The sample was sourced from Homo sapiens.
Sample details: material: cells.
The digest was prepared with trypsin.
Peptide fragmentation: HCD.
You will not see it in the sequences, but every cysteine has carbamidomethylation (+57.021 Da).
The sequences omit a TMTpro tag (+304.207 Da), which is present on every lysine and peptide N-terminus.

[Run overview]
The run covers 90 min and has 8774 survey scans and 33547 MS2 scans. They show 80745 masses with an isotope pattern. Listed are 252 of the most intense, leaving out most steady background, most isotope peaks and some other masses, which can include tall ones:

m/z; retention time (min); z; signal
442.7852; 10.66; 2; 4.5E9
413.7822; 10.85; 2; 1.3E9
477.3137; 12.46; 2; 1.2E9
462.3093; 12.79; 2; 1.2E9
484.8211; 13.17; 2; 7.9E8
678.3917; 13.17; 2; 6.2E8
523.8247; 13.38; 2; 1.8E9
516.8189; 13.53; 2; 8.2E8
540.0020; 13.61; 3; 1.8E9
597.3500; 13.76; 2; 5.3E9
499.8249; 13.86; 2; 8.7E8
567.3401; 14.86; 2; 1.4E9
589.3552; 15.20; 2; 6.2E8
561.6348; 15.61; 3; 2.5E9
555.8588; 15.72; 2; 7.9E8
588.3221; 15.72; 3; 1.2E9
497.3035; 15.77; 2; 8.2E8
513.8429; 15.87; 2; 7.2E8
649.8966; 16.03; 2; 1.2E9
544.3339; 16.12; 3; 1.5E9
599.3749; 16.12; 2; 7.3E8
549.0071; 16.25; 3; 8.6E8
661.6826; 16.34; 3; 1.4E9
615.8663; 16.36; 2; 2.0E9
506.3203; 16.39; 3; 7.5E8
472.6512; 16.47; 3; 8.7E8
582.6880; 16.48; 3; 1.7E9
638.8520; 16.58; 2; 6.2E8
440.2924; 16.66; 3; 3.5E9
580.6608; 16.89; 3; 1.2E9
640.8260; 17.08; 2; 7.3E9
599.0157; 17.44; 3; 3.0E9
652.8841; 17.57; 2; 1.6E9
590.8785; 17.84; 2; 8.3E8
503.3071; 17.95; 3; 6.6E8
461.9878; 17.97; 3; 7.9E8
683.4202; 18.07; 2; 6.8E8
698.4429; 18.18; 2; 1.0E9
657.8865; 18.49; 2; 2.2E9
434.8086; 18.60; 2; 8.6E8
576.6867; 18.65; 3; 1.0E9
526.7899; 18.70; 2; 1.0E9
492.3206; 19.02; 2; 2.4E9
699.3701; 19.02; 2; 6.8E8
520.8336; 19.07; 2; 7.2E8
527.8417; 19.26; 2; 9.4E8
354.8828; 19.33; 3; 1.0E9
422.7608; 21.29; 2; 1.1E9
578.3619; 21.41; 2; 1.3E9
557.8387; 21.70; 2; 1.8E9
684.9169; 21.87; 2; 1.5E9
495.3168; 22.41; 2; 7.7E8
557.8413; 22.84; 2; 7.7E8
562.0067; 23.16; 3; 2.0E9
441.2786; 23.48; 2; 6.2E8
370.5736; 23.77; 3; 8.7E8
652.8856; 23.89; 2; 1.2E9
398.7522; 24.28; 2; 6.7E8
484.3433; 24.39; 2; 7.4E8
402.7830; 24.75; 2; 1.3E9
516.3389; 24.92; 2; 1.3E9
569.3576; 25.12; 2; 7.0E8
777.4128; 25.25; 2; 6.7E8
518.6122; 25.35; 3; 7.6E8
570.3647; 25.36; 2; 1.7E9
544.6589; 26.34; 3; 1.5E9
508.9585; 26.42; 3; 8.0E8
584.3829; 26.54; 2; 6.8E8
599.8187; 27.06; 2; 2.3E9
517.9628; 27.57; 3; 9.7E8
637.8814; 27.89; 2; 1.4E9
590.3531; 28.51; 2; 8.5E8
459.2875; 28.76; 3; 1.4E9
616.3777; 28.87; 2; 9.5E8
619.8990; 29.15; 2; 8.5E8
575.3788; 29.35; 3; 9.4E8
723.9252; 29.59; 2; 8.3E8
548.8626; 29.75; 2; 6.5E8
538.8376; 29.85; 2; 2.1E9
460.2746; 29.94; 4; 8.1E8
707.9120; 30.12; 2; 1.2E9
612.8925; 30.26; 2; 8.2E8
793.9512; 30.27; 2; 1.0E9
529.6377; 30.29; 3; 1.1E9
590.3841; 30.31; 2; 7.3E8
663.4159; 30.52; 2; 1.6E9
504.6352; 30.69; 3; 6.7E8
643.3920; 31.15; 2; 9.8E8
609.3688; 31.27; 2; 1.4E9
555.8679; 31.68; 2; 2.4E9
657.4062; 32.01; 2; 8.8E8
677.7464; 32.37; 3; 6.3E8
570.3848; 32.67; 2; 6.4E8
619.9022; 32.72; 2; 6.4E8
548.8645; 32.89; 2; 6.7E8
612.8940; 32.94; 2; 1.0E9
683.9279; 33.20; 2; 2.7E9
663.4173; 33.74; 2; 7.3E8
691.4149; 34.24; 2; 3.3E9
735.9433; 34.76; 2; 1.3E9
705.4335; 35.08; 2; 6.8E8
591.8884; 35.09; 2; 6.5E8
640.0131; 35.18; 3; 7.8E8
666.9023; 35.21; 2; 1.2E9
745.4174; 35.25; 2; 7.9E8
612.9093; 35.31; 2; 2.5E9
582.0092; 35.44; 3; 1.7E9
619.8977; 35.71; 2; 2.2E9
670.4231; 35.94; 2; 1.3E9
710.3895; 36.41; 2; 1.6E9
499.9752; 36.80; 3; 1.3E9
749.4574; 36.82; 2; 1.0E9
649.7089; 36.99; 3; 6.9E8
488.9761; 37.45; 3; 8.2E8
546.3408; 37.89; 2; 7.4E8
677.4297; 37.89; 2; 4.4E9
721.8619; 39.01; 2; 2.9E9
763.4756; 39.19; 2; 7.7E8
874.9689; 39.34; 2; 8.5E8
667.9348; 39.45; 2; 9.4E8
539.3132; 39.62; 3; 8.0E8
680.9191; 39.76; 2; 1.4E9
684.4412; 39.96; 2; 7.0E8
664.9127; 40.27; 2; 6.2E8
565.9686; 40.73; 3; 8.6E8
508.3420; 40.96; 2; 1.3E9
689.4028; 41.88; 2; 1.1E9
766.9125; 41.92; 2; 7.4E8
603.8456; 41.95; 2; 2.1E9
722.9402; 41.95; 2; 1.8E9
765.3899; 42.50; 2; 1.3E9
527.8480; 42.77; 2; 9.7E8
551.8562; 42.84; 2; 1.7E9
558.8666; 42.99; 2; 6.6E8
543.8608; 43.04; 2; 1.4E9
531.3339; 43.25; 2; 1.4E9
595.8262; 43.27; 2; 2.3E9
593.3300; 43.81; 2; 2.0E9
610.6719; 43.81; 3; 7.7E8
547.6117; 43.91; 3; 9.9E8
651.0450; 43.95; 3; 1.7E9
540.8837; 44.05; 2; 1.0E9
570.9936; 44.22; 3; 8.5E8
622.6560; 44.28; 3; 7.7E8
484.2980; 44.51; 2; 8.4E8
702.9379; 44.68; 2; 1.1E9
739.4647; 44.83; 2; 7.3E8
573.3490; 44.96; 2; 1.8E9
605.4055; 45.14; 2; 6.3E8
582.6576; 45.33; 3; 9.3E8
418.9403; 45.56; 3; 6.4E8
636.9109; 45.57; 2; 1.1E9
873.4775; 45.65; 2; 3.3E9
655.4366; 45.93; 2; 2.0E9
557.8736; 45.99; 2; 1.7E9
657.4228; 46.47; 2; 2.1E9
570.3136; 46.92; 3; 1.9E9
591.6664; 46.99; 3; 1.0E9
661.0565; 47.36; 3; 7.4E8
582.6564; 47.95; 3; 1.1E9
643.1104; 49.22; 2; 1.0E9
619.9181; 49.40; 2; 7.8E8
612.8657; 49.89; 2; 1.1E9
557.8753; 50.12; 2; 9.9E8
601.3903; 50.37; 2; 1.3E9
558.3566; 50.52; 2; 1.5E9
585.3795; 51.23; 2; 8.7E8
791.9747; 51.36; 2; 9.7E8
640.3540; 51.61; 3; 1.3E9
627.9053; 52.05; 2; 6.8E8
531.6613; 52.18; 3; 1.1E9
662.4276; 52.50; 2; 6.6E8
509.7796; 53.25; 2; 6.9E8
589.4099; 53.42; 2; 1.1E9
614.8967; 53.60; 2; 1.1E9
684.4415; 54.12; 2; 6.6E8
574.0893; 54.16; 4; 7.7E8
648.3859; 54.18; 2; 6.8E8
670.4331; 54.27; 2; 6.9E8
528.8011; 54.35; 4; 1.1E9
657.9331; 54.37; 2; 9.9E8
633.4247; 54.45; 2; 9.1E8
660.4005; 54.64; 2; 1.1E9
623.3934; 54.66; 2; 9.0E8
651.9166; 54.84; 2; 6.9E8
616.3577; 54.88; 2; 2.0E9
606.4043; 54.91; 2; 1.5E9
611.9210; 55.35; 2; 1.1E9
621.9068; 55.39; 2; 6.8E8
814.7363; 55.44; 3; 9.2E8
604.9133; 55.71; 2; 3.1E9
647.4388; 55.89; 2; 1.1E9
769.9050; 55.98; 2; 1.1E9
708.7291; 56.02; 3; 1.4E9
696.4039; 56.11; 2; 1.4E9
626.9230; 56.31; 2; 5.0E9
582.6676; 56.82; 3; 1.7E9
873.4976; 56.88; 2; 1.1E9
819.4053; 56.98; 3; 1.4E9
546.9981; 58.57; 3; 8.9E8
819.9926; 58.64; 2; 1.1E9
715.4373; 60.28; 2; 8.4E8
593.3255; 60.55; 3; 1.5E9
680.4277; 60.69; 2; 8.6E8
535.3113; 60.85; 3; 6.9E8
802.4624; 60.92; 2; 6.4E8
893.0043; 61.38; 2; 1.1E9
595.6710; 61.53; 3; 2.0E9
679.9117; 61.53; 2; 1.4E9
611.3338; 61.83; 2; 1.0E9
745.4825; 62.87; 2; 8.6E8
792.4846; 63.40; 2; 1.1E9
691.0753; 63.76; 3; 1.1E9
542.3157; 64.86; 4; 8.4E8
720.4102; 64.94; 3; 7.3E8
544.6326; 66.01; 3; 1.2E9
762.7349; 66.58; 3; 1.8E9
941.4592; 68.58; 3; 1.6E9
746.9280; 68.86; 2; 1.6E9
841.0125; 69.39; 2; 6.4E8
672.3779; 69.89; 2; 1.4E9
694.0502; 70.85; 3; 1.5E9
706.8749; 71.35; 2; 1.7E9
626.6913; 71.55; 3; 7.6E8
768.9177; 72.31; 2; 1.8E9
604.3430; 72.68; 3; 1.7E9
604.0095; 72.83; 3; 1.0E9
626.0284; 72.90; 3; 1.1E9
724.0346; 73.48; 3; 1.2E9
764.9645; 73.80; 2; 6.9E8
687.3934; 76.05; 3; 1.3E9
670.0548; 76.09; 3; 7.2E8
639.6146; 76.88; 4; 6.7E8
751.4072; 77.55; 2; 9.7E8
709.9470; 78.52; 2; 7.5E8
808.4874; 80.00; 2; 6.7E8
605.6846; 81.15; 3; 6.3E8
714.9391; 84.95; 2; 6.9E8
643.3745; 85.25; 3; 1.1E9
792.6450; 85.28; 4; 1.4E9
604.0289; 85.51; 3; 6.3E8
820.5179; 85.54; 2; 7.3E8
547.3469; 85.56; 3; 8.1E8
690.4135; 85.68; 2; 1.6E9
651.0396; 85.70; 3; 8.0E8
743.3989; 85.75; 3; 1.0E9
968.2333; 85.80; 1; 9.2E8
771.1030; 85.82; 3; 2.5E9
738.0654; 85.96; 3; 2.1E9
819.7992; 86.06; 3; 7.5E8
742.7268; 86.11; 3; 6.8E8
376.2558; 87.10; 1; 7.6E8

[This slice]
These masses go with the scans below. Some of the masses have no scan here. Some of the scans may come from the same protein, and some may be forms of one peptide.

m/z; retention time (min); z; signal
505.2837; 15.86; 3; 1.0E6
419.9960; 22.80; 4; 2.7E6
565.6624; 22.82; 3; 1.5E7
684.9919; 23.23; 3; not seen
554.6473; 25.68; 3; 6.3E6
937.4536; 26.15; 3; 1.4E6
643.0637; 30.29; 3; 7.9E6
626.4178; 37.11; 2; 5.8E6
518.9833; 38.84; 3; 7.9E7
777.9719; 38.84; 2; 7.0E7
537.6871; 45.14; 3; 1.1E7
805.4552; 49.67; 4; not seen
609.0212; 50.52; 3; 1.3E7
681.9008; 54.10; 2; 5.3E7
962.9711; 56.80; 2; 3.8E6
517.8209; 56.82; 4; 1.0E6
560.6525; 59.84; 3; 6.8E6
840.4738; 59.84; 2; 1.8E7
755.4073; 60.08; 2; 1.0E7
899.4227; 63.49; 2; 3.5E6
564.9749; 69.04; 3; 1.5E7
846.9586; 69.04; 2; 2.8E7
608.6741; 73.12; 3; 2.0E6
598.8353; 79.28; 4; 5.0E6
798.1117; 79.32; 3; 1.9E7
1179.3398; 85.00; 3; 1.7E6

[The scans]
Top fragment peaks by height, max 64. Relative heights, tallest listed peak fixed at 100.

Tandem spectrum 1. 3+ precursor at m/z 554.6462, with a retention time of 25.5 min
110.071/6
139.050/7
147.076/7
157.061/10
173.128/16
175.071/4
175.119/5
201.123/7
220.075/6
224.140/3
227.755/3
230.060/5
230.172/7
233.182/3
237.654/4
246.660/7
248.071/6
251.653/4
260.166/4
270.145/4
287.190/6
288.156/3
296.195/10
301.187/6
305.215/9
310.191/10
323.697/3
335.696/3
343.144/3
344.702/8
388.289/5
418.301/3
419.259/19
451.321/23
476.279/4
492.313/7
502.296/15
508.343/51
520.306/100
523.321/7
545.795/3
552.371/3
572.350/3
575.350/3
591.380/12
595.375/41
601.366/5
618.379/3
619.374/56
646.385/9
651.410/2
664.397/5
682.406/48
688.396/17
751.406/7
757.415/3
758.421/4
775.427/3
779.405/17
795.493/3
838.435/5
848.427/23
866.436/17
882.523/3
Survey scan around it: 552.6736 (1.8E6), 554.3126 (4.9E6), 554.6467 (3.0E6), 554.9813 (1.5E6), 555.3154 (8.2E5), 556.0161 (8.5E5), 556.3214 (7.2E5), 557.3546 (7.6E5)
Annotation: 451.321 y1, 508.343 y2, 595.375 y3, 682.406 y4, 795.493 y5, 882.523 y6, 419.259 b1, 520.306 b2, 619.374 b3, 779.405 b4, 866.436 b5, 664.397 y4-H2O, 502.296 b2-H2O, 601.366 b3-H2O, 848.427 b5-H2O, 492.313 a2, 591.380 a3, 751.406 a4, 147.076 int. SS-CO, 157.061 int. SS-H2O, 173.128 int. TV-CO, 175.071 int. SS, 201.123 int. TV, 220.075 int. CS-CO, 230.060 int. CS-H2O, 248.071 int. CS, 270.145 int. SLS-H2O, 288.156 int. SLS, 305.215 tag ion
Rank 1: NTVCSLSSGK via the M+1 peak
Conf.: 99%
Protein: Phospholipase A-2-activating protein (PLAA, Q9Y263)

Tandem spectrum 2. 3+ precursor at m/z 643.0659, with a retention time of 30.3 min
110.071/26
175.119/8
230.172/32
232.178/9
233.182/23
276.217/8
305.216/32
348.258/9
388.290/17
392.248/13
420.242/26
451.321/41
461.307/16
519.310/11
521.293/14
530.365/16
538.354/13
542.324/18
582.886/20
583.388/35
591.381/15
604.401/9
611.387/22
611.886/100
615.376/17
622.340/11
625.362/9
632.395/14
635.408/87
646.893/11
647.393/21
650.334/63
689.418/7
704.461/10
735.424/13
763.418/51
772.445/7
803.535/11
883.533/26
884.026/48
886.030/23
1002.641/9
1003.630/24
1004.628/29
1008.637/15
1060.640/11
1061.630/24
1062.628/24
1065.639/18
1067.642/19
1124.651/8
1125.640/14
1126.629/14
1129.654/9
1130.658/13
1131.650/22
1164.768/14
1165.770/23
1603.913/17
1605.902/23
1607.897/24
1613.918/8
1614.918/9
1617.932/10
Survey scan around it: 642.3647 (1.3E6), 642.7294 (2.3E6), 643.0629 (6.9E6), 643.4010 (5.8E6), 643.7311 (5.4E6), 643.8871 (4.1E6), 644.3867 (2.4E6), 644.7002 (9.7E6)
Annotation: 451.321 y1, 538.354 y2, 635.408 y3, 1164.768 y5, 582.886 y5^2, 392.248 b1, 521.293 b2, 650.334 b3, 763.418 b4, 646.893 b6^2, 622.340 a3, 735.424 a4, 305.216 tag ion
Rank 1: SEEIPKPSK
Conf.: 90%
Protein: Pirin (PIR, O00625)

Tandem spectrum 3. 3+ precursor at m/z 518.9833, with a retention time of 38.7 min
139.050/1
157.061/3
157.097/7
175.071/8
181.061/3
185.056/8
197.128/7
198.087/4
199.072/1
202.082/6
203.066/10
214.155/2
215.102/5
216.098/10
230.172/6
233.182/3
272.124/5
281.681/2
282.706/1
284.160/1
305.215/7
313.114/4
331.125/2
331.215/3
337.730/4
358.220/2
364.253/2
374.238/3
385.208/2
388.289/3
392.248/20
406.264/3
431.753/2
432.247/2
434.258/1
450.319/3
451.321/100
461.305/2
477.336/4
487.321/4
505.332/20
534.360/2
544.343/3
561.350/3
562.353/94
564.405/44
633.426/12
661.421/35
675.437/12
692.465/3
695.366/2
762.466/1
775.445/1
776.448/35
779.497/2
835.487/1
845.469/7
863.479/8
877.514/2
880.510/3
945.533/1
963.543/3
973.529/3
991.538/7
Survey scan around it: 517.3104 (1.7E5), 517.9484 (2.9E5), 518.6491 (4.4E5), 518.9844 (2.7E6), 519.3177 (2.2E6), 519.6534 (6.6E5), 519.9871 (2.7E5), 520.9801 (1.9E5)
Annotation: 451.321 y1, 564.405 y2, 282.706 y2^2, 692.465 y3, 779.497 y4, 392.248 b1, 505.332 b2, 562.353 b3, 661.421 b4, 776.448 b5, 863.479 b6, 991.538 b7, 675.437 y3-NH3, 762.466 y4-NH3, 487.321 b2-H2O, 544.343 b3-H2O, 845.469 b6-H2O, 973.529 b7-H2O, 364.253 a1, 477.336 a2, 534.360 a3, 633.426 a4, 835.487 a6, 963.543 a7, 157.097 int. GV, 175.071 int. DS-CO, 185.056 int. DS-H2O, 198.087 int. SQ-H2O, 203.066 int. DS, 215.102 int. VD, 216.098 int. SQ, 272.124 int. GVD, 313.114 int. DSQ-H2O, 331.125 int. DSQ, 385.208 int. LGVD, 305.215 tag ion
Rank 1: SLGVDSQIK
Conf.: 99%
Protein: Phospholipase A-2-activating protein (PLAA, Q9Y263)

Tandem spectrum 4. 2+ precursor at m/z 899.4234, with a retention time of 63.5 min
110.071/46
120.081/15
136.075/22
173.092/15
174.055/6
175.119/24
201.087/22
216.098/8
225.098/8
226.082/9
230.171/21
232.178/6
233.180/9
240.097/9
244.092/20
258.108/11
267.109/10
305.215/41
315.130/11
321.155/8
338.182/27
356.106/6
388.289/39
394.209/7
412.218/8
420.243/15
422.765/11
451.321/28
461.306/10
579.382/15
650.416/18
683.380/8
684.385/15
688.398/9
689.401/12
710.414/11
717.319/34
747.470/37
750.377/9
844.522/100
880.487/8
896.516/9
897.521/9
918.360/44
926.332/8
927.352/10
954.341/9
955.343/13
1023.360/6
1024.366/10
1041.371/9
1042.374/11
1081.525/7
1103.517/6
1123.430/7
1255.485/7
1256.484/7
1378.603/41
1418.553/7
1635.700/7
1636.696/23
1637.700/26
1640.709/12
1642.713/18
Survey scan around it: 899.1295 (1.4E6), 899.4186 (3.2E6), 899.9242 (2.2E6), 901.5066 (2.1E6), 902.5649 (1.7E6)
Annotation: none made
Rank 1: no peptide assigned

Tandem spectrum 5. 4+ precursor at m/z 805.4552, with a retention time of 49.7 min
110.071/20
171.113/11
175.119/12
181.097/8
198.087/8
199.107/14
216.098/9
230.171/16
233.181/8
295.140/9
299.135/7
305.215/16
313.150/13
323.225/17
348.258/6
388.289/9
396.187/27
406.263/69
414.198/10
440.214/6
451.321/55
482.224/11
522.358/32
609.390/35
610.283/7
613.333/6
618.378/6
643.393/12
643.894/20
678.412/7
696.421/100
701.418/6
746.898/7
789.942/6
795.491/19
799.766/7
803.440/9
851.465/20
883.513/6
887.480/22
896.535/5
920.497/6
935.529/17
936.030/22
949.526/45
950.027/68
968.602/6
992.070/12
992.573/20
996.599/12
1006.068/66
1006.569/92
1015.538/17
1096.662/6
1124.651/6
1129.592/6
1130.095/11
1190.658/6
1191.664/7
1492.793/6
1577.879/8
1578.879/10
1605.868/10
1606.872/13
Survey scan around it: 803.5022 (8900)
Annotation: 451.321 y1, 522.358 y2, 609.390 y3, 696.421 y4, 795.491 y5, 896.535 y6, 406.263 b1, 701.418 b4, 887.480 b6, 1015.538 b7, 851.465 b14^2, 949.526 b16^2, 1006.068 b17^2, 678.412 y4-H2O, 992.573 y7-H2O, 1191.664 y9-NH3, 171.113 int. PT-CO, 181.097 int. PT-H2O, 198.087 int. TN-H2O, 199.107 int. PT, 216.098 int. TN, 295.140 int. PTN-H2O, 313.150 int. PTN, 414.198 int. PTNT, 482.224 int. PPTAD, 610.283 int. PPTADQ, 305.215 tag ion, 950.027 b16^2+i, 1006.569 b17^2+i
Rank 1: TPPTADQPPPRPAAPVLPTNTVSSAK
Conf.: 99%
Protein: Myocardin-related transcription factor B (MRTFB, Q9ULH7)

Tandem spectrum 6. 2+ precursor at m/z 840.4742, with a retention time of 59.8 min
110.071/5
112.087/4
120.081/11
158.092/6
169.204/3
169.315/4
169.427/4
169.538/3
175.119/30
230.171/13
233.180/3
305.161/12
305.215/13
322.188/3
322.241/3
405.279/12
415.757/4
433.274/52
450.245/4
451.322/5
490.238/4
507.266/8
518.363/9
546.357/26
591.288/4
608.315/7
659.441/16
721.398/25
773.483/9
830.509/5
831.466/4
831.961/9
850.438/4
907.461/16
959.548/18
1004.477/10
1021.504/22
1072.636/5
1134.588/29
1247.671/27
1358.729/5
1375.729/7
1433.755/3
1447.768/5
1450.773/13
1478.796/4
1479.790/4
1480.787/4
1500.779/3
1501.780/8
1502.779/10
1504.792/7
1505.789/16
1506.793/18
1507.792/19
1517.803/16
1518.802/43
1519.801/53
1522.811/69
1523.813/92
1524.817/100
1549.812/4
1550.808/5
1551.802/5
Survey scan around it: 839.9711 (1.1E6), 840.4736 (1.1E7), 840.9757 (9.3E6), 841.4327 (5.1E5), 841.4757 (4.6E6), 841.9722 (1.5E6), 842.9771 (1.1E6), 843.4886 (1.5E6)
Annotation: 175.119 y1, 322.188 y2, 450.245 y4, 507.266 y5, 608.315 y6, 721.398 y7, 850.438 y8, 907.461 y9, 1021.504 y10, 1134.588 y11, 1247.671 y12, 433.274 b1, 546.357 b2, 659.441 b3, 773.483 b4, 830.509 b5, 959.548 b6, 1072.636 b7, 158.092 y1-NH3, 305.161 y2-NH3, 490.238 y5-NH3, 591.288 y6-NH3, 1004.477 y10-NH3, 405.279 a1, 518.363 a2, 831.466 precursor-H2O^2, 831.961 precursor-NH3^2, 112.087 imm(R-NH3), 120.081 imm(F), 305.215 tag ion
Rank 1: QILNGELTGGAFR
Conf.: 99%
Protein: Oxysterol-binding protein-related protein 6 (OSBPL6, Q9BZF3)

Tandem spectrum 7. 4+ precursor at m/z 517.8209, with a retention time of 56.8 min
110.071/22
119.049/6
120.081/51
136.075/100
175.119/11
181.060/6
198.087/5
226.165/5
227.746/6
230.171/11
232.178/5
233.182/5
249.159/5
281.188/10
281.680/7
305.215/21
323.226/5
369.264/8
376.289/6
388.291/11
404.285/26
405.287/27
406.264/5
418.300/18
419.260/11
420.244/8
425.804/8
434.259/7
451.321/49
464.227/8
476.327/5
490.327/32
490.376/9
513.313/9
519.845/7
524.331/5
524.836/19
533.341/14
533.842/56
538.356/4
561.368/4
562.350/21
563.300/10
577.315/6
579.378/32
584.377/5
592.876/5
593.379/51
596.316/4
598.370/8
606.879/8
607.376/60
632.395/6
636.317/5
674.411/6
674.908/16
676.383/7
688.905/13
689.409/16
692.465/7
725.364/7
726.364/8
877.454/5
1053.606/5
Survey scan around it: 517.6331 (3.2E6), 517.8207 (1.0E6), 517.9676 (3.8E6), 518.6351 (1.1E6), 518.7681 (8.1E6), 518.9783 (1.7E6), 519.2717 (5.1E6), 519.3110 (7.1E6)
Annotation: 451.321 y1, 226.165 y1^2, 579.378 y2, 692.465 y3, 369.264 b1^2, 425.804 b2^2, 490.327 b3^2, 533.842 b4^2, 607.376 b5^2, 688.905 b6^2, 561.368 y2-H2O, 562.350 y2-NH3, 281.680 y2-NH3^2, 524.836 b4-H2O^2, 598.370 b5-H2O^2, 513.313 precursor-H2O^4, 120.081 imm(F), 136.075 imm(Y), 305.215 tag ion, 689.409 b6^2+i
Rank 1: KLESFYIQK
Conf.: 99%
Protein: Beta-hexosaminidase subunit beta (HEXB, P07686)

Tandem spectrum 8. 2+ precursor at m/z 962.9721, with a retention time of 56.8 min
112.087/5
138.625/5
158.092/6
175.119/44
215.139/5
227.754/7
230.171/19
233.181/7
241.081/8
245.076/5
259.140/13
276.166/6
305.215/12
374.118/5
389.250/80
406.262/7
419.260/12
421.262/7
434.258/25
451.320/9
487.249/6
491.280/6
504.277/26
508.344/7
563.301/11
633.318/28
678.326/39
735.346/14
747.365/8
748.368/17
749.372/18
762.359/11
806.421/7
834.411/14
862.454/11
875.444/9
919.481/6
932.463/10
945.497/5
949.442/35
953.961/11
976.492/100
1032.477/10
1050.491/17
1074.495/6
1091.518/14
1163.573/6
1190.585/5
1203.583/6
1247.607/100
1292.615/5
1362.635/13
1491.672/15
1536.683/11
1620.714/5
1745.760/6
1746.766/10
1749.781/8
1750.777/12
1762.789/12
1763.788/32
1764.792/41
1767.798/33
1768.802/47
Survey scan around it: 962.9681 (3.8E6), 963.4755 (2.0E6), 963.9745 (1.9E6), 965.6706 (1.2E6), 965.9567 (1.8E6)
Annotation: 175.119 y1, 276.166 y2, 389.250 y3, 504.277 y4, 633.318 y5, 762.359 y6, 875.444 y7, 976.492 y8, 1091.518 y9, 1190.585 y10, 1247.607 y11, 1362.635 y12, 1491.672 y13, 434.258 b1, 563.301 b2, 678.326 b3, 735.346 b4, 834.411 b5, 949.442 b6, 1050.491 b7, 1163.573 b8, 1292.615 b9, 1536.683 b11, 158.092 y1-NH3, 259.140 y2-NH3, 487.249 y4-NH3, 1074.495 y9-NH3, 1032.477 b7-H2O, 406.262 a1, 806.421 a5, 953.961 precursor-H2O^2, 215.139 int. TI, 245.076 int. ED, 374.118 int. EED, 112.087 imm(R-NH3), 305.215 tag ion
Rank 1: EEDGVDTIEEDLTR
Conf.: 99%
Protein: Glutamate-rich protein 1 (ERICH1, Q86X53)

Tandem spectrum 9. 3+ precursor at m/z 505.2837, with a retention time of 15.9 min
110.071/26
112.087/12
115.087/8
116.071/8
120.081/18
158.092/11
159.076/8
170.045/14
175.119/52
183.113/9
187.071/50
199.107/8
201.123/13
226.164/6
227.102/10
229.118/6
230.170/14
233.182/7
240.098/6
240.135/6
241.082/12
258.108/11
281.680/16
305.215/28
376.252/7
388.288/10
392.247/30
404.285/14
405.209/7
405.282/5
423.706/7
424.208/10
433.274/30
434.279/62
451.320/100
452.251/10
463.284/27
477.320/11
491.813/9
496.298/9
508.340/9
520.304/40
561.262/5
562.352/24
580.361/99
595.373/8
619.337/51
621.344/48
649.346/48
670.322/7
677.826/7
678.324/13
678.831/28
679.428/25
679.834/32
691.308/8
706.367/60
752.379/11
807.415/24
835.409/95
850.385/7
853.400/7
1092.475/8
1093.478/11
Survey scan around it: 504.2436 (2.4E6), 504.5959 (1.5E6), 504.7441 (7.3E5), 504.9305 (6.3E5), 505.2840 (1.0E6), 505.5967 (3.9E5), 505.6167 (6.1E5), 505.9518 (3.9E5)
Annotation: 451.320 y1, 226.164 y1^2, 580.361 y2, 679.428 y3, 392.247 b1, 463.284 b2, 520.304 b3, 649.346 b4, 706.367 b5, 835.409 b6, 562.352 y2-H2O, 281.680 y2-H2O^2, 807.415 a6, 159.076 int. GE-CO, 187.071 int. GE, 201.123 int. EV-CO, 229.118 int. EV, 240.098 int. AGE-H2O, 258.108 int. AGE, 305.215 tag ion
Rank 1: SAGEGEVEK
Conf.: 99%
Protein: Spliceosome-associated protein CWC27 homolog (CWC27, Q6UX04)

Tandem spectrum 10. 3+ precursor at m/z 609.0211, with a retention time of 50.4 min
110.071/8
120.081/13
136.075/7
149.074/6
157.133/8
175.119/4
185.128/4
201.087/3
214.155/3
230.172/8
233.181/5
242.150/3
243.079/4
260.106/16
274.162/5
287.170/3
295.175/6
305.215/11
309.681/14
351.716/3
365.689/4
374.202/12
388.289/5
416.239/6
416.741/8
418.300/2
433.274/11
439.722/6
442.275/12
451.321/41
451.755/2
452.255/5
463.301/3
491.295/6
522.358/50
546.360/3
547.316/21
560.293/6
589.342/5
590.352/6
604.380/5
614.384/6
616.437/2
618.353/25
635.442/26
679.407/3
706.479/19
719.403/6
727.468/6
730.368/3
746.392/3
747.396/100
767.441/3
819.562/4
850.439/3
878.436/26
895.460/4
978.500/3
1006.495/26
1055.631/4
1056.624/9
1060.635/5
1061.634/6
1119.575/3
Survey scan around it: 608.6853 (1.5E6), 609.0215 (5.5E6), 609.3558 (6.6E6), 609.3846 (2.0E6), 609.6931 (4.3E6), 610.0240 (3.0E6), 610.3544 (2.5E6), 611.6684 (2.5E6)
Annotation: 451.321 y1, 522.358 y2, 635.442 y3, 706.479 y4, 819.562 y5, 433.274 b1, 547.316 b2, 618.353 b3, 747.396 b4, 878.436 b5, 1006.495 b6, 1119.575 b7, 1061.634 y7-NH3, 730.368 b4-NH3, 719.403 a4, 850.439 a5, 978.500 a6, 157.133 int. LA-CO, 185.128 int. LA, 201.087 int. AE, 214.155 int. QL-CO, 242.150 int. QL, 260.106 int. MQ, 305.215 tag ion
Rank 1: QNAEMQLAIAK
Conf.: 99%
Protein: Stromal interaction molecule 2 (STIM2, Q9P246)

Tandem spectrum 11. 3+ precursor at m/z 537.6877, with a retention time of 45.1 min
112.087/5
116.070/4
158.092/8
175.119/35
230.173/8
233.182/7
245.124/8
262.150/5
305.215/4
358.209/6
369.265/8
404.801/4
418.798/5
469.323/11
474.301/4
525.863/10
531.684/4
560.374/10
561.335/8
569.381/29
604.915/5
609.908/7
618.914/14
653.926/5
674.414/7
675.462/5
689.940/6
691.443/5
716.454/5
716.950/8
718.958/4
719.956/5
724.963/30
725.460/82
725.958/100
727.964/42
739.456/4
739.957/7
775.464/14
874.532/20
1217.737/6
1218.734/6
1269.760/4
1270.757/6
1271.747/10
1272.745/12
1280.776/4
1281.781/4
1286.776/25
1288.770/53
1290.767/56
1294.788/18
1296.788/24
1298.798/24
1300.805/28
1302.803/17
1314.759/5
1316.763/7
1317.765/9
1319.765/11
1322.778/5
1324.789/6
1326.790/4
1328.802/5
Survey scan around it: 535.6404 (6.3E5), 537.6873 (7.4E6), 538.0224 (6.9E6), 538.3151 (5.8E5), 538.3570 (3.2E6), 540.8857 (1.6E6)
Annotation: 175.119 y1, 262.150 y2, 474.301 y4, 561.335 y5, 674.414 y6, 775.464 y7, 874.532 y8, 369.265 b1^2, 418.798 b2^2, 469.323 b3^2, 525.863 b4^2, 569.381 b5^2, 618.914 b6^2, 675.462 b7^2, 718.958 b8^2, 158.092 y1-NH3, 245.124 y2-NH3, 358.209 y3-NH3, 560.374 b5-H2O^2, 609.908 b6-H2O^2, 531.684 precursor-H2O^3, 112.087 imm(R-NH3), 305.215 tag ion
Rank 1: KVTLSVLSR
Conf.: 99%
Protein: Pirin (PIR, O00625)

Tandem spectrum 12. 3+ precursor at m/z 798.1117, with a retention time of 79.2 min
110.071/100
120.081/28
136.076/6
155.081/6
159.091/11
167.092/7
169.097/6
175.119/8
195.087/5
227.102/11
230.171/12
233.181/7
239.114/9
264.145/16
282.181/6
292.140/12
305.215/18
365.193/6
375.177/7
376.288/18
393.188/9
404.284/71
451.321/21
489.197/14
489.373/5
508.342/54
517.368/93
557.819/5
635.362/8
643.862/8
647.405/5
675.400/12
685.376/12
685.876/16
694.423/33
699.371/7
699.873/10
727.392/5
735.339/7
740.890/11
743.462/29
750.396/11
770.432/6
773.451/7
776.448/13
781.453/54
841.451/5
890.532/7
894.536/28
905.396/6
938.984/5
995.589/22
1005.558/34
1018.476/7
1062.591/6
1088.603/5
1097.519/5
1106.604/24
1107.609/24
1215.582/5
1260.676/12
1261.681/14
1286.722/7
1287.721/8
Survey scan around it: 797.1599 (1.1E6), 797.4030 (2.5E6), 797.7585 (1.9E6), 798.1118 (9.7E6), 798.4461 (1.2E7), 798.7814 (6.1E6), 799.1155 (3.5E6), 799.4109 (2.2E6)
Annotation: 451.321 y1, 508.342 y2, 694.423 y3, 781.453 y4, 894.536 y5, 995.589 y6, 1286.722 y9, 643.862 y9^2, 404.284 b1, 517.368 b2, 743.462 b4, 890.532 b5, 1005.558 b6, 1106.604 b7, 1260.676 b9, 699.371 b10^2, 557.819 y7-H2O^2, 685.376 y10-H2O^2, 685.876 y10-NH3^2, 1088.603 b7-H2O, 740.890 b11-H2O^2, 376.288 a1, 489.373 a2, 155.081 int. PG, 167.092 int. GH-CO, 195.087 int. GH, 227.102 int. PE, 239.114 int. HT, 292.140 int. PGH, 393.188 int. TPGH, 489.197 int. PEFD, 110.071 imm(H), 120.081 imm(F), 159.091 imm(W), 305.215 tag ion, 699.873 b10^2+i, 1107.609 b7+i, 1261.681 b9+i, 1287.721 y9+i
Rank 1: VLPEFDTPGHTLSWGK
Conf.: 99%
Protein: Beta-hexosaminidase subunit beta (HEXB, P07686)

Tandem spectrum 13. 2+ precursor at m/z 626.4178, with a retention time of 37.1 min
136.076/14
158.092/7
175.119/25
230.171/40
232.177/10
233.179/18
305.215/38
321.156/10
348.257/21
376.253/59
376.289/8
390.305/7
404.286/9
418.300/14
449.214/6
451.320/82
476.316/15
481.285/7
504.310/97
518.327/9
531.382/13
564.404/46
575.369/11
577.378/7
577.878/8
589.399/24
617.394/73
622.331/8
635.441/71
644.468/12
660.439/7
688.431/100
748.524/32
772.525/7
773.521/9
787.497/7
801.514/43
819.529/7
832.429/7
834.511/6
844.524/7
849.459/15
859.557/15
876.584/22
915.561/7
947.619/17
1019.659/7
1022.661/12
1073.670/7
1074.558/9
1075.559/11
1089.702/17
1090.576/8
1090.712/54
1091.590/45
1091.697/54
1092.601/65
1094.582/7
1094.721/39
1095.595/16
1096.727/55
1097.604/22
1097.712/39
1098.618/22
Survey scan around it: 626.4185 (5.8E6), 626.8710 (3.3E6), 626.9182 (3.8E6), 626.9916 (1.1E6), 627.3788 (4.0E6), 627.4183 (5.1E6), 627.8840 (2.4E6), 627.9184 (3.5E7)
Annotation: none made
Rank 1: no peptide assigned
Seems to contain ions of: VNLGVGAYR, charge 2, m/z 626.87; its peaks: 175.119 y1, 518.327 b2, 622.331 y6, 688.431 b4, 787.497 b5, 844.524 b6, 849.459 y8, 915.561 b7

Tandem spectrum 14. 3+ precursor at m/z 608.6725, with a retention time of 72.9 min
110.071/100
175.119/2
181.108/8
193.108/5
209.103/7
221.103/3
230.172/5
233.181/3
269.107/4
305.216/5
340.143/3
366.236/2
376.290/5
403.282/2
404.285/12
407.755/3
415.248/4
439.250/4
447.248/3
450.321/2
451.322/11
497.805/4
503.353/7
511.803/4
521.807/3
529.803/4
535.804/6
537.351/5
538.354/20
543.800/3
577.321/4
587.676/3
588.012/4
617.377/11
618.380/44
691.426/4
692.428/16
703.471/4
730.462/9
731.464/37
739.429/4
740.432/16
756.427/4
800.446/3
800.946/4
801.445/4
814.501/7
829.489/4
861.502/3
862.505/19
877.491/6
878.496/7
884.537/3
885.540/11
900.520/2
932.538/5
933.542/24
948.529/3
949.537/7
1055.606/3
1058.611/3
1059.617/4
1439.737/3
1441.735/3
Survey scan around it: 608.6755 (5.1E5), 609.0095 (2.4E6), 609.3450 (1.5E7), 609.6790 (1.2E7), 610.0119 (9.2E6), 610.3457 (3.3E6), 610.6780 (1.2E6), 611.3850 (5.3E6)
Annotation: none made
Rank 1: no peptide assigned

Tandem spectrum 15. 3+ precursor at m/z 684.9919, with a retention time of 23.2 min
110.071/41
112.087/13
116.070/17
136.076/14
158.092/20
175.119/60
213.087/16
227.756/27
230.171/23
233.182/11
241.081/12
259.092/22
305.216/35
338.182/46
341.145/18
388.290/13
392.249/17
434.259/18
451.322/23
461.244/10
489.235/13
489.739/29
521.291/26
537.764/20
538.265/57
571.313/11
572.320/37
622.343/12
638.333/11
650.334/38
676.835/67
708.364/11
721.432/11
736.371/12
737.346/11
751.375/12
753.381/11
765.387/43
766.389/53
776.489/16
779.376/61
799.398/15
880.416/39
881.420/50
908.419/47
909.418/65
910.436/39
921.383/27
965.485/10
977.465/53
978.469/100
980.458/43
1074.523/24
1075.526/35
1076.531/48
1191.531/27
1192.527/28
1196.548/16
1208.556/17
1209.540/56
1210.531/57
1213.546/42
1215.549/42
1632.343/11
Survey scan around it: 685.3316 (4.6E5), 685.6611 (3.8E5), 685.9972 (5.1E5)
Annotation: 175.119 y1, 338.182 y2, 538.265 y4, 708.364 y6, 765.387 y7, 880.416 y8, 977.465 y9, 489.235 y9^2, 1074.523 y10, 537.764 y10^2, 392.249 b1, 521.291 b2, 650.334 b3, 779.376 b4, 908.419 b5, 158.092 y1-NH3, 622.343 a3, 751.375 a4, 341.145 int. PDGA, 112.087 imm(R-NH3), 136.076 imm(Y), 305.216 tag ion
Rank 1: SEEEEAPPDGAVAEYR
Conf.: 99%
Protein: Spliceosome-associated protein CWC27 homolog (CWC27, Q6UX04)

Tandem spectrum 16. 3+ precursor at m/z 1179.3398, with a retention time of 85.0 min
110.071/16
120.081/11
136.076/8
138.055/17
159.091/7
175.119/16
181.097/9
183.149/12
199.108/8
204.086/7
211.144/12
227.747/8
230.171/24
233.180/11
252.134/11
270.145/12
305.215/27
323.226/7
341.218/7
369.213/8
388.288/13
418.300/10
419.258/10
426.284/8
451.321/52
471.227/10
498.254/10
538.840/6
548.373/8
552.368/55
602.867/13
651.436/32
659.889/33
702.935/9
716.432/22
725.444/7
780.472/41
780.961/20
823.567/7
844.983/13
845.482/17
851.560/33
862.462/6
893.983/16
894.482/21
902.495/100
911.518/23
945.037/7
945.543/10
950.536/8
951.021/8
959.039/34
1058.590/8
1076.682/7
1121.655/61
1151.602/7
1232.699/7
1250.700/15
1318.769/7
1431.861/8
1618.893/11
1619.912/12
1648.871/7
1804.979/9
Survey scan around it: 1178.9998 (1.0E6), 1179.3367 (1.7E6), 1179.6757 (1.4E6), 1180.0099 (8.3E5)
Annotation: 451.321 y1, 552.368 y2, 651.436 y3, 780.472 y4, 911.518 y5, 1121.655 y7, 1250.700 y8, 1618.893 y12, 419.258 b1, 851.560 b2, 426.284 b2^2, 538.840 b4^2, 602.867 b5^2, 1318.769 b6, 659.889 b6^2, 1431.861 b7, 716.432 b7^2, 844.983 b9^2, 902.495 b10^2, 959.039 b11^2, 1232.699 y8-H2O, 893.983 b10-NH3^2, 823.567 a2, 181.097 int. PT-H2O, 183.149 int. LP-CO, 199.108 int. PT, 211.144 int. LP, 252.134 int. PTA-H2O, 270.145 int. PTA, 369.213 int. PTAV, 471.227 int. EPLM, 498.254 int. PTAVE, 305.215 tag ion, 845.482 b9^2+i, 894.482 b10-NH3^2+i
Rank 1: NKPQQNLQEDLPTAVEPLMEVTK via the M+1 peak
Conf.: 90%
Protein: PHD finger protein 3 (PHF3, Q92576)

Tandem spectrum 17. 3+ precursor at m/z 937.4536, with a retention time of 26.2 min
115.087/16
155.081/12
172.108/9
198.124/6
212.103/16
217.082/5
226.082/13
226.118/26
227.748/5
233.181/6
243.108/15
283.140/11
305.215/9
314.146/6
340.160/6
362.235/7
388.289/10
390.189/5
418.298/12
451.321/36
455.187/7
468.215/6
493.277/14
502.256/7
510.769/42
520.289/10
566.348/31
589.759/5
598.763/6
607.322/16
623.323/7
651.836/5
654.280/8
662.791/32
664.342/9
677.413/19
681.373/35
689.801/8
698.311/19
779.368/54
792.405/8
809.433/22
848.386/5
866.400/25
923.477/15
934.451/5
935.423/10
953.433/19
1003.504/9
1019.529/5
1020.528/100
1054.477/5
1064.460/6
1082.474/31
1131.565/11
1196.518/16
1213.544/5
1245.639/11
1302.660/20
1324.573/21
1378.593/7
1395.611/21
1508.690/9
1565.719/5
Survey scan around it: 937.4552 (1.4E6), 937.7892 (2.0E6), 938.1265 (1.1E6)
Annotation: 451.321 y1, 566.348 y2, 681.373 y3, 809.433 y4, 923.477 y5, 1020.528 y6, 510.769 y6^2, 1245.639 y8, 623.323 y8^2, 1302.660 y9, 651.836 y9^2, 362.235 b1, 493.277 b2, 607.322 b3, 664.342 b4, 779.368 b5, 866.400 b6, 953.433 b7, 1082.474 b8, 1196.518 b9, 1324.573 b10, 1395.611 b11, 1508.690 b12, 1565.719 b13, 792.405 y4-NH3, 1003.504 y6-NH3, 502.256 y6-NH3^2, 1131.565 y7-NH3, 848.386 b6-H2O, 935.423 b7-H2O, 1064.460 b8-H2O, 1378.593 b11-NH3, 1054.477 a8, 155.081 int. GP, 198.124 int. PQ-CO, 212.103 int. PN, 217.082 int. SE, 226.118 int. PQ, 243.108 int. NQ, 283.140 int. GPQ, 314.146 int. NQA, 340.160 int. QPN, 455.187 int. PNQD, 305.215 tag ion
Rank 1: GMNGDSSENQALGPQPNQDDK
Conf.: 99%
Protein: Beta/gamma crystallin domain-containing protein 1 (CRYBG1, Q9Y4K1)

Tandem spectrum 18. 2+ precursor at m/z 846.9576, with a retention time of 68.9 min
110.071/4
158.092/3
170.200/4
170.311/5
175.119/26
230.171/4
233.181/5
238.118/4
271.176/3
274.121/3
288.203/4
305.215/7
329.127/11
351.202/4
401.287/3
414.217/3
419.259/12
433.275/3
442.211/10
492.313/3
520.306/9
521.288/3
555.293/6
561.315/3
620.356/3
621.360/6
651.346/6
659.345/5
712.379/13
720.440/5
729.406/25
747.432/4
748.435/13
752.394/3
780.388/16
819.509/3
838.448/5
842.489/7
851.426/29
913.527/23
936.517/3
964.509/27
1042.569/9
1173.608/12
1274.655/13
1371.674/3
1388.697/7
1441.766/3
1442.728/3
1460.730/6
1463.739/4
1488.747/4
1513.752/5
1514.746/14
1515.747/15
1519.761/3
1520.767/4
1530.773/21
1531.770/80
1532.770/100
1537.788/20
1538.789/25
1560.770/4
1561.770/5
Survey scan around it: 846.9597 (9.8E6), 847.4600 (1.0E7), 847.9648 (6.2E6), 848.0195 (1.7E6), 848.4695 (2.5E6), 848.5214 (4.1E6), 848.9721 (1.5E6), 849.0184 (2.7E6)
Annotation: 175.119 y1, 288.203 y2, 401.287 y3, 561.315 y4, 729.406 y6, 842.489 y7, 913.527 y8, 1042.569 y9, 1173.608 y10, 1274.655 y11, 419.259 b1, 520.306 b2, 651.346 b3, 780.388 b4, 851.426 b5, 964.509 b6, 158.092 y1-NH3, 271.176 y2-NH3, 712.379 y6-NH3, 1388.697 b10-NH3, 492.313 a2, 752.394 a4, 936.517 a6, 838.448 precursor-NH3^2, 329.127 int. PAC, 442.211 int. LPAC, 555.293 int. PACLL, 305.215 tag ion
Rank 1: NTMEALPACLLR
Conf.: 99%
Protein: Thymidine kinase, cytosolic (TK1, P04183)

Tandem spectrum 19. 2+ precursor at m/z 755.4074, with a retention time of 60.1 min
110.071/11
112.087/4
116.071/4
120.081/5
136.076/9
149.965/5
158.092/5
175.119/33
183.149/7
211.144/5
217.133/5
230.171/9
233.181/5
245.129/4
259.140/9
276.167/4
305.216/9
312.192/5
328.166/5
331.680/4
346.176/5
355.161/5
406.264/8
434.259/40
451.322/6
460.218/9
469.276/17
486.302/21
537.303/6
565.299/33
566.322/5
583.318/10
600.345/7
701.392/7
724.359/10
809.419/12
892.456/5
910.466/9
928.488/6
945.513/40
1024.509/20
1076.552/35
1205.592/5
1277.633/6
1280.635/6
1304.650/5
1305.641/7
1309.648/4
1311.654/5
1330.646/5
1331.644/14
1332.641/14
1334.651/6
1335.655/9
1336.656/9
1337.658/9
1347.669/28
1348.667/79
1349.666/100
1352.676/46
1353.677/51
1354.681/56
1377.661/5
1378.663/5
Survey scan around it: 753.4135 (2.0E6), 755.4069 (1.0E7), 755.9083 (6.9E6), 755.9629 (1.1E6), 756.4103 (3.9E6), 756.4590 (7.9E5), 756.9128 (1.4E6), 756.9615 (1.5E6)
Annotation: 175.119 y1, 276.167 y2, 486.302 y4, 600.345 y5, 701.392 y6, 945.513 y8, 1076.552 y9, 434.259 b1, 565.299 b2, 809.419 b4, 910.466 b5, 1024.509 b6, 158.092 y1-NH3, 259.140 y2-NH3, 469.276 y4-NH3, 583.318 y5-NH3, 928.488 y8-NH3, 892.456 b5-H2O, 406.264 a1, 537.303 a2, 312.192 int. PLT, 328.166 int. PFT-H2O, 346.176 int. PFT, 460.218 int. PFTN, 112.087 imm(R-NH3), 120.081 imm(F), 305.216 tag ion
Rank 1: EMPFTNPLTR
Conf.: 99%
Protein: Acyl-CoA dehydrogenase family member 10 (ACAD10, Q6JQN1)

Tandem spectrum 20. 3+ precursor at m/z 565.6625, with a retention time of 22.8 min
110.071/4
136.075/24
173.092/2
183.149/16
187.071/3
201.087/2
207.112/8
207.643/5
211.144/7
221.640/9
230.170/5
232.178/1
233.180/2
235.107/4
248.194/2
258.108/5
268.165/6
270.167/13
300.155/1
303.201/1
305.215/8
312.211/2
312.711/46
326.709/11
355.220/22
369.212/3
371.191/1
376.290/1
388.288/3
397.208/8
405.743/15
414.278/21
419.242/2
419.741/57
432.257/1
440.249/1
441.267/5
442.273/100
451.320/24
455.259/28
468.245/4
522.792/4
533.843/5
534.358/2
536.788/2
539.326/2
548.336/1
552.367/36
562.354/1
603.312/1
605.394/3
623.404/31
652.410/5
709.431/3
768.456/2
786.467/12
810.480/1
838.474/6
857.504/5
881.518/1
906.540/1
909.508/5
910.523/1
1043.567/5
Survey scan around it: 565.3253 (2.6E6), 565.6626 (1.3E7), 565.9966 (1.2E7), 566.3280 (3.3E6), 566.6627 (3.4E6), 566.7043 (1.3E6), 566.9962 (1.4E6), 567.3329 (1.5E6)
Annotation: 451.320 y1, 552.367 y2, 623.404 y3, 786.467 y4, 857.504 y5, 1043.567 y7, 442.273 b1, 221.640 b1^2, 539.326 b2, 270.167 b2^2, 652.410 b3, 326.709 b3^2, 709.431 b4, 355.220 b4^2, 838.474 b5, 419.741 b5^2, 909.508 b6, 455.259 b6^2, 536.788 b7^2, 534.358 y2-H2O, 605.394 y3-H2O, 303.201 y3-H2O^2, 768.456 y4-H2O, 414.278 a1, 810.480 a5, 881.518 a6, 173.092 int. AT, 183.149 int. PL-CO, 187.071 int. GE, 201.087 int. EA, 207.112 int. AY-CO, 211.144 int. PL, 235.107 int. AY, 258.108 int. GEA, 268.165 int. PLG, 300.155 int. LGE, 371.191 int. LGEA, 397.208 int. PLGE, 468.245 int. PLGEA, 110.071 imm(H), 136.075 imm(Y), 305.215 tag ion
Rank 1: HPLGEAYATK
Conf.: 99%
Protein: Haloacid dehalogenase-like hydrolase domain-containing protein 3 (HDHD3, Q9BSH5)

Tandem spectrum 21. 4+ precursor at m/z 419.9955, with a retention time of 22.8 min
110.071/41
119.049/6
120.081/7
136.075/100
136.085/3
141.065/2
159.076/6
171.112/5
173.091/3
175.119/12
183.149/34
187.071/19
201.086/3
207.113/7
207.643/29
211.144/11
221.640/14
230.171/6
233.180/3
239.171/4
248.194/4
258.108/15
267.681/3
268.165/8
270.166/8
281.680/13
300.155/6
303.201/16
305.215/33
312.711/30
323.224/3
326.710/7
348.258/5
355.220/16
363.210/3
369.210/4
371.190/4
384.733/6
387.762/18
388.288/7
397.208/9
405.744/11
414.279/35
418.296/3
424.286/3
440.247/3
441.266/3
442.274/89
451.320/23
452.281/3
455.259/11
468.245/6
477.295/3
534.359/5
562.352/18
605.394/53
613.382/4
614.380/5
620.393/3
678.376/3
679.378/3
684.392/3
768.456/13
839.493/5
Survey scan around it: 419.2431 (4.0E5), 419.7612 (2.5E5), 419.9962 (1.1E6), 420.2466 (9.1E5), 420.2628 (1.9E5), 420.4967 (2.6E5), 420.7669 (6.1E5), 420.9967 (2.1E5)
Relative to scan 20, this peptide measures about 18.01 Da lighter. Recurring here: that scan's b1, b1^2, b2^2, b3^2, b4^2, b6^2 and y1. Moved by the same mass: that scan's y2 to 534.359, y3 to 605.394, y4 to 768.456, y5 to 839.493.
Annotation: 451.320 y1, 534.359 y2, 267.681 y2^2, 605.394 y3, 303.201 y3^2, 768.456 y4, 384.733 y4^2, 839.493 y5, 442.274 b1, 221.640 b1^2, 270.166 b2^2, 326.710 b3^2, 355.220 b4^2, 455.259 b6^2, 414.279 a1, 159.076 int. GE-CO, 171.112 int. LG, 173.091 int. EA-CO, 183.149 int. PL-CO, 187.071 int. GE, 201.086 int. EA, 211.144 int. PL, 258.108 int. GEA, 268.165 int. PLG, 300.155 int. LGE, 371.190 int. LGEA, 397.208 int. PLGE, 468.245 int. PLGEA, 110.071 imm(H), 136.075 imm(Y), 305.215 tag ion
Rank 1: HPLGEAYAT[Dehydrated]K
Conf.: 90%
Protein: Haloacid dehalogenase-like hydrolase domain-containing protein 3 (HDHD3, Q9BSH5)

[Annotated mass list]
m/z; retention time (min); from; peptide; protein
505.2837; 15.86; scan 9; SAGEGEVEK; CWC27
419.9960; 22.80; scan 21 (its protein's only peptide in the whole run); HPLGEAYAT[Dehydrated]K; HDHD3 (rests on one peptide)
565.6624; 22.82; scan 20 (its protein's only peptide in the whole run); HPLGEAYATK; HDHD3 (rests on one peptide)
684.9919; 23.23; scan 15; SEEEEAPPDGAVAEYR; CWC27
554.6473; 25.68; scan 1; NTVCSLSSGK via the M+1 peak; PLAA
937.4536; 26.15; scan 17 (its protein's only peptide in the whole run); GMNGDSSENQALGPQPNQDDK; CRYBG1 (rests on one peptide)
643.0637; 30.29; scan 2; SEEIPKPSK; PIR
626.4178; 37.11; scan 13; unknown; -
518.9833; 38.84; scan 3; SLGVDSQIK; PLAA
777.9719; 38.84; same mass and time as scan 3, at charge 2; SLGVDSQIK; PLAA
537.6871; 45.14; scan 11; KVTLSVLSR; PIR
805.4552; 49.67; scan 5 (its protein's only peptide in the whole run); TPPTADQPPPRPAAPVLPTNTVSSAK; MRTFB (rests on one peptide)
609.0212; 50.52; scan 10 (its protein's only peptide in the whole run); QNAEMQLAIAK; STIM2 (rests on one peptide)
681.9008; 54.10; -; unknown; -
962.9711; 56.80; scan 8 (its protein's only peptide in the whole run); EEDGVDTIEEDLTR; ERICH1 (rests on one peptide)
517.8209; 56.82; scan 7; KLESFYIQK; HEXB
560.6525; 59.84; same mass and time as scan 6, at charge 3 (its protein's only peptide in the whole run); QILNGELTGGAFR; OSBPL6 (rests on one peptide)
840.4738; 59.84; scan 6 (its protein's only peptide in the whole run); QILNGELTGGAFR; OSBPL6 (rests on one peptide)
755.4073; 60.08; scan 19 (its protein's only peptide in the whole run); EMPFTNPLTR; ACAD10 (rests on one peptide)
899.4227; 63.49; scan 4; unknown; -
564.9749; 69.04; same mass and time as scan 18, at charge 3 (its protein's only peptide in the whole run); NTMEALPACLLR; TK1 (rests on one peptide)
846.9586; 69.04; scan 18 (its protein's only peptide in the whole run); NTMEALPACLLR; TK1 (rests on one peptide)
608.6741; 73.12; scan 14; unknown; -
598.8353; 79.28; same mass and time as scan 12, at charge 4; VLPEFDTPGHTLSWGK; HEXB
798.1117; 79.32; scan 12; VLPEFDTPGHTLSWGK; HEXB
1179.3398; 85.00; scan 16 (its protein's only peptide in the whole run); NKPQQNLQEDLPTAVEPLMEVTK via the M+1 peak; PHF3 (rests on one peptide)

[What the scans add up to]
- Scans 1 and 3: 2 peptides of Phospholipase A-2-activating protein (PLAA, Q9Y263). These scans cover residues 113-122 and 765-773 of its 795 residues.
- Scans 2 and 11: 2 peptides of Pirin (PIR, O00625). These scans cover residues 6-14 and 136-144 of its 290 residues.
- Scans 7 and 12: 2 peptides of Beta-hexosaminidase subunit beta (HEXB, P07686). These scans cover residues 285-300 and 382-390 of its 556 residues.
- Scans 9 and 15: 2 peptides of Spliceosome-associated protein CWC27 homolog (CWC27, Q6UX04). These scans cover residues 299-307 and 346-361 of its 472 residues.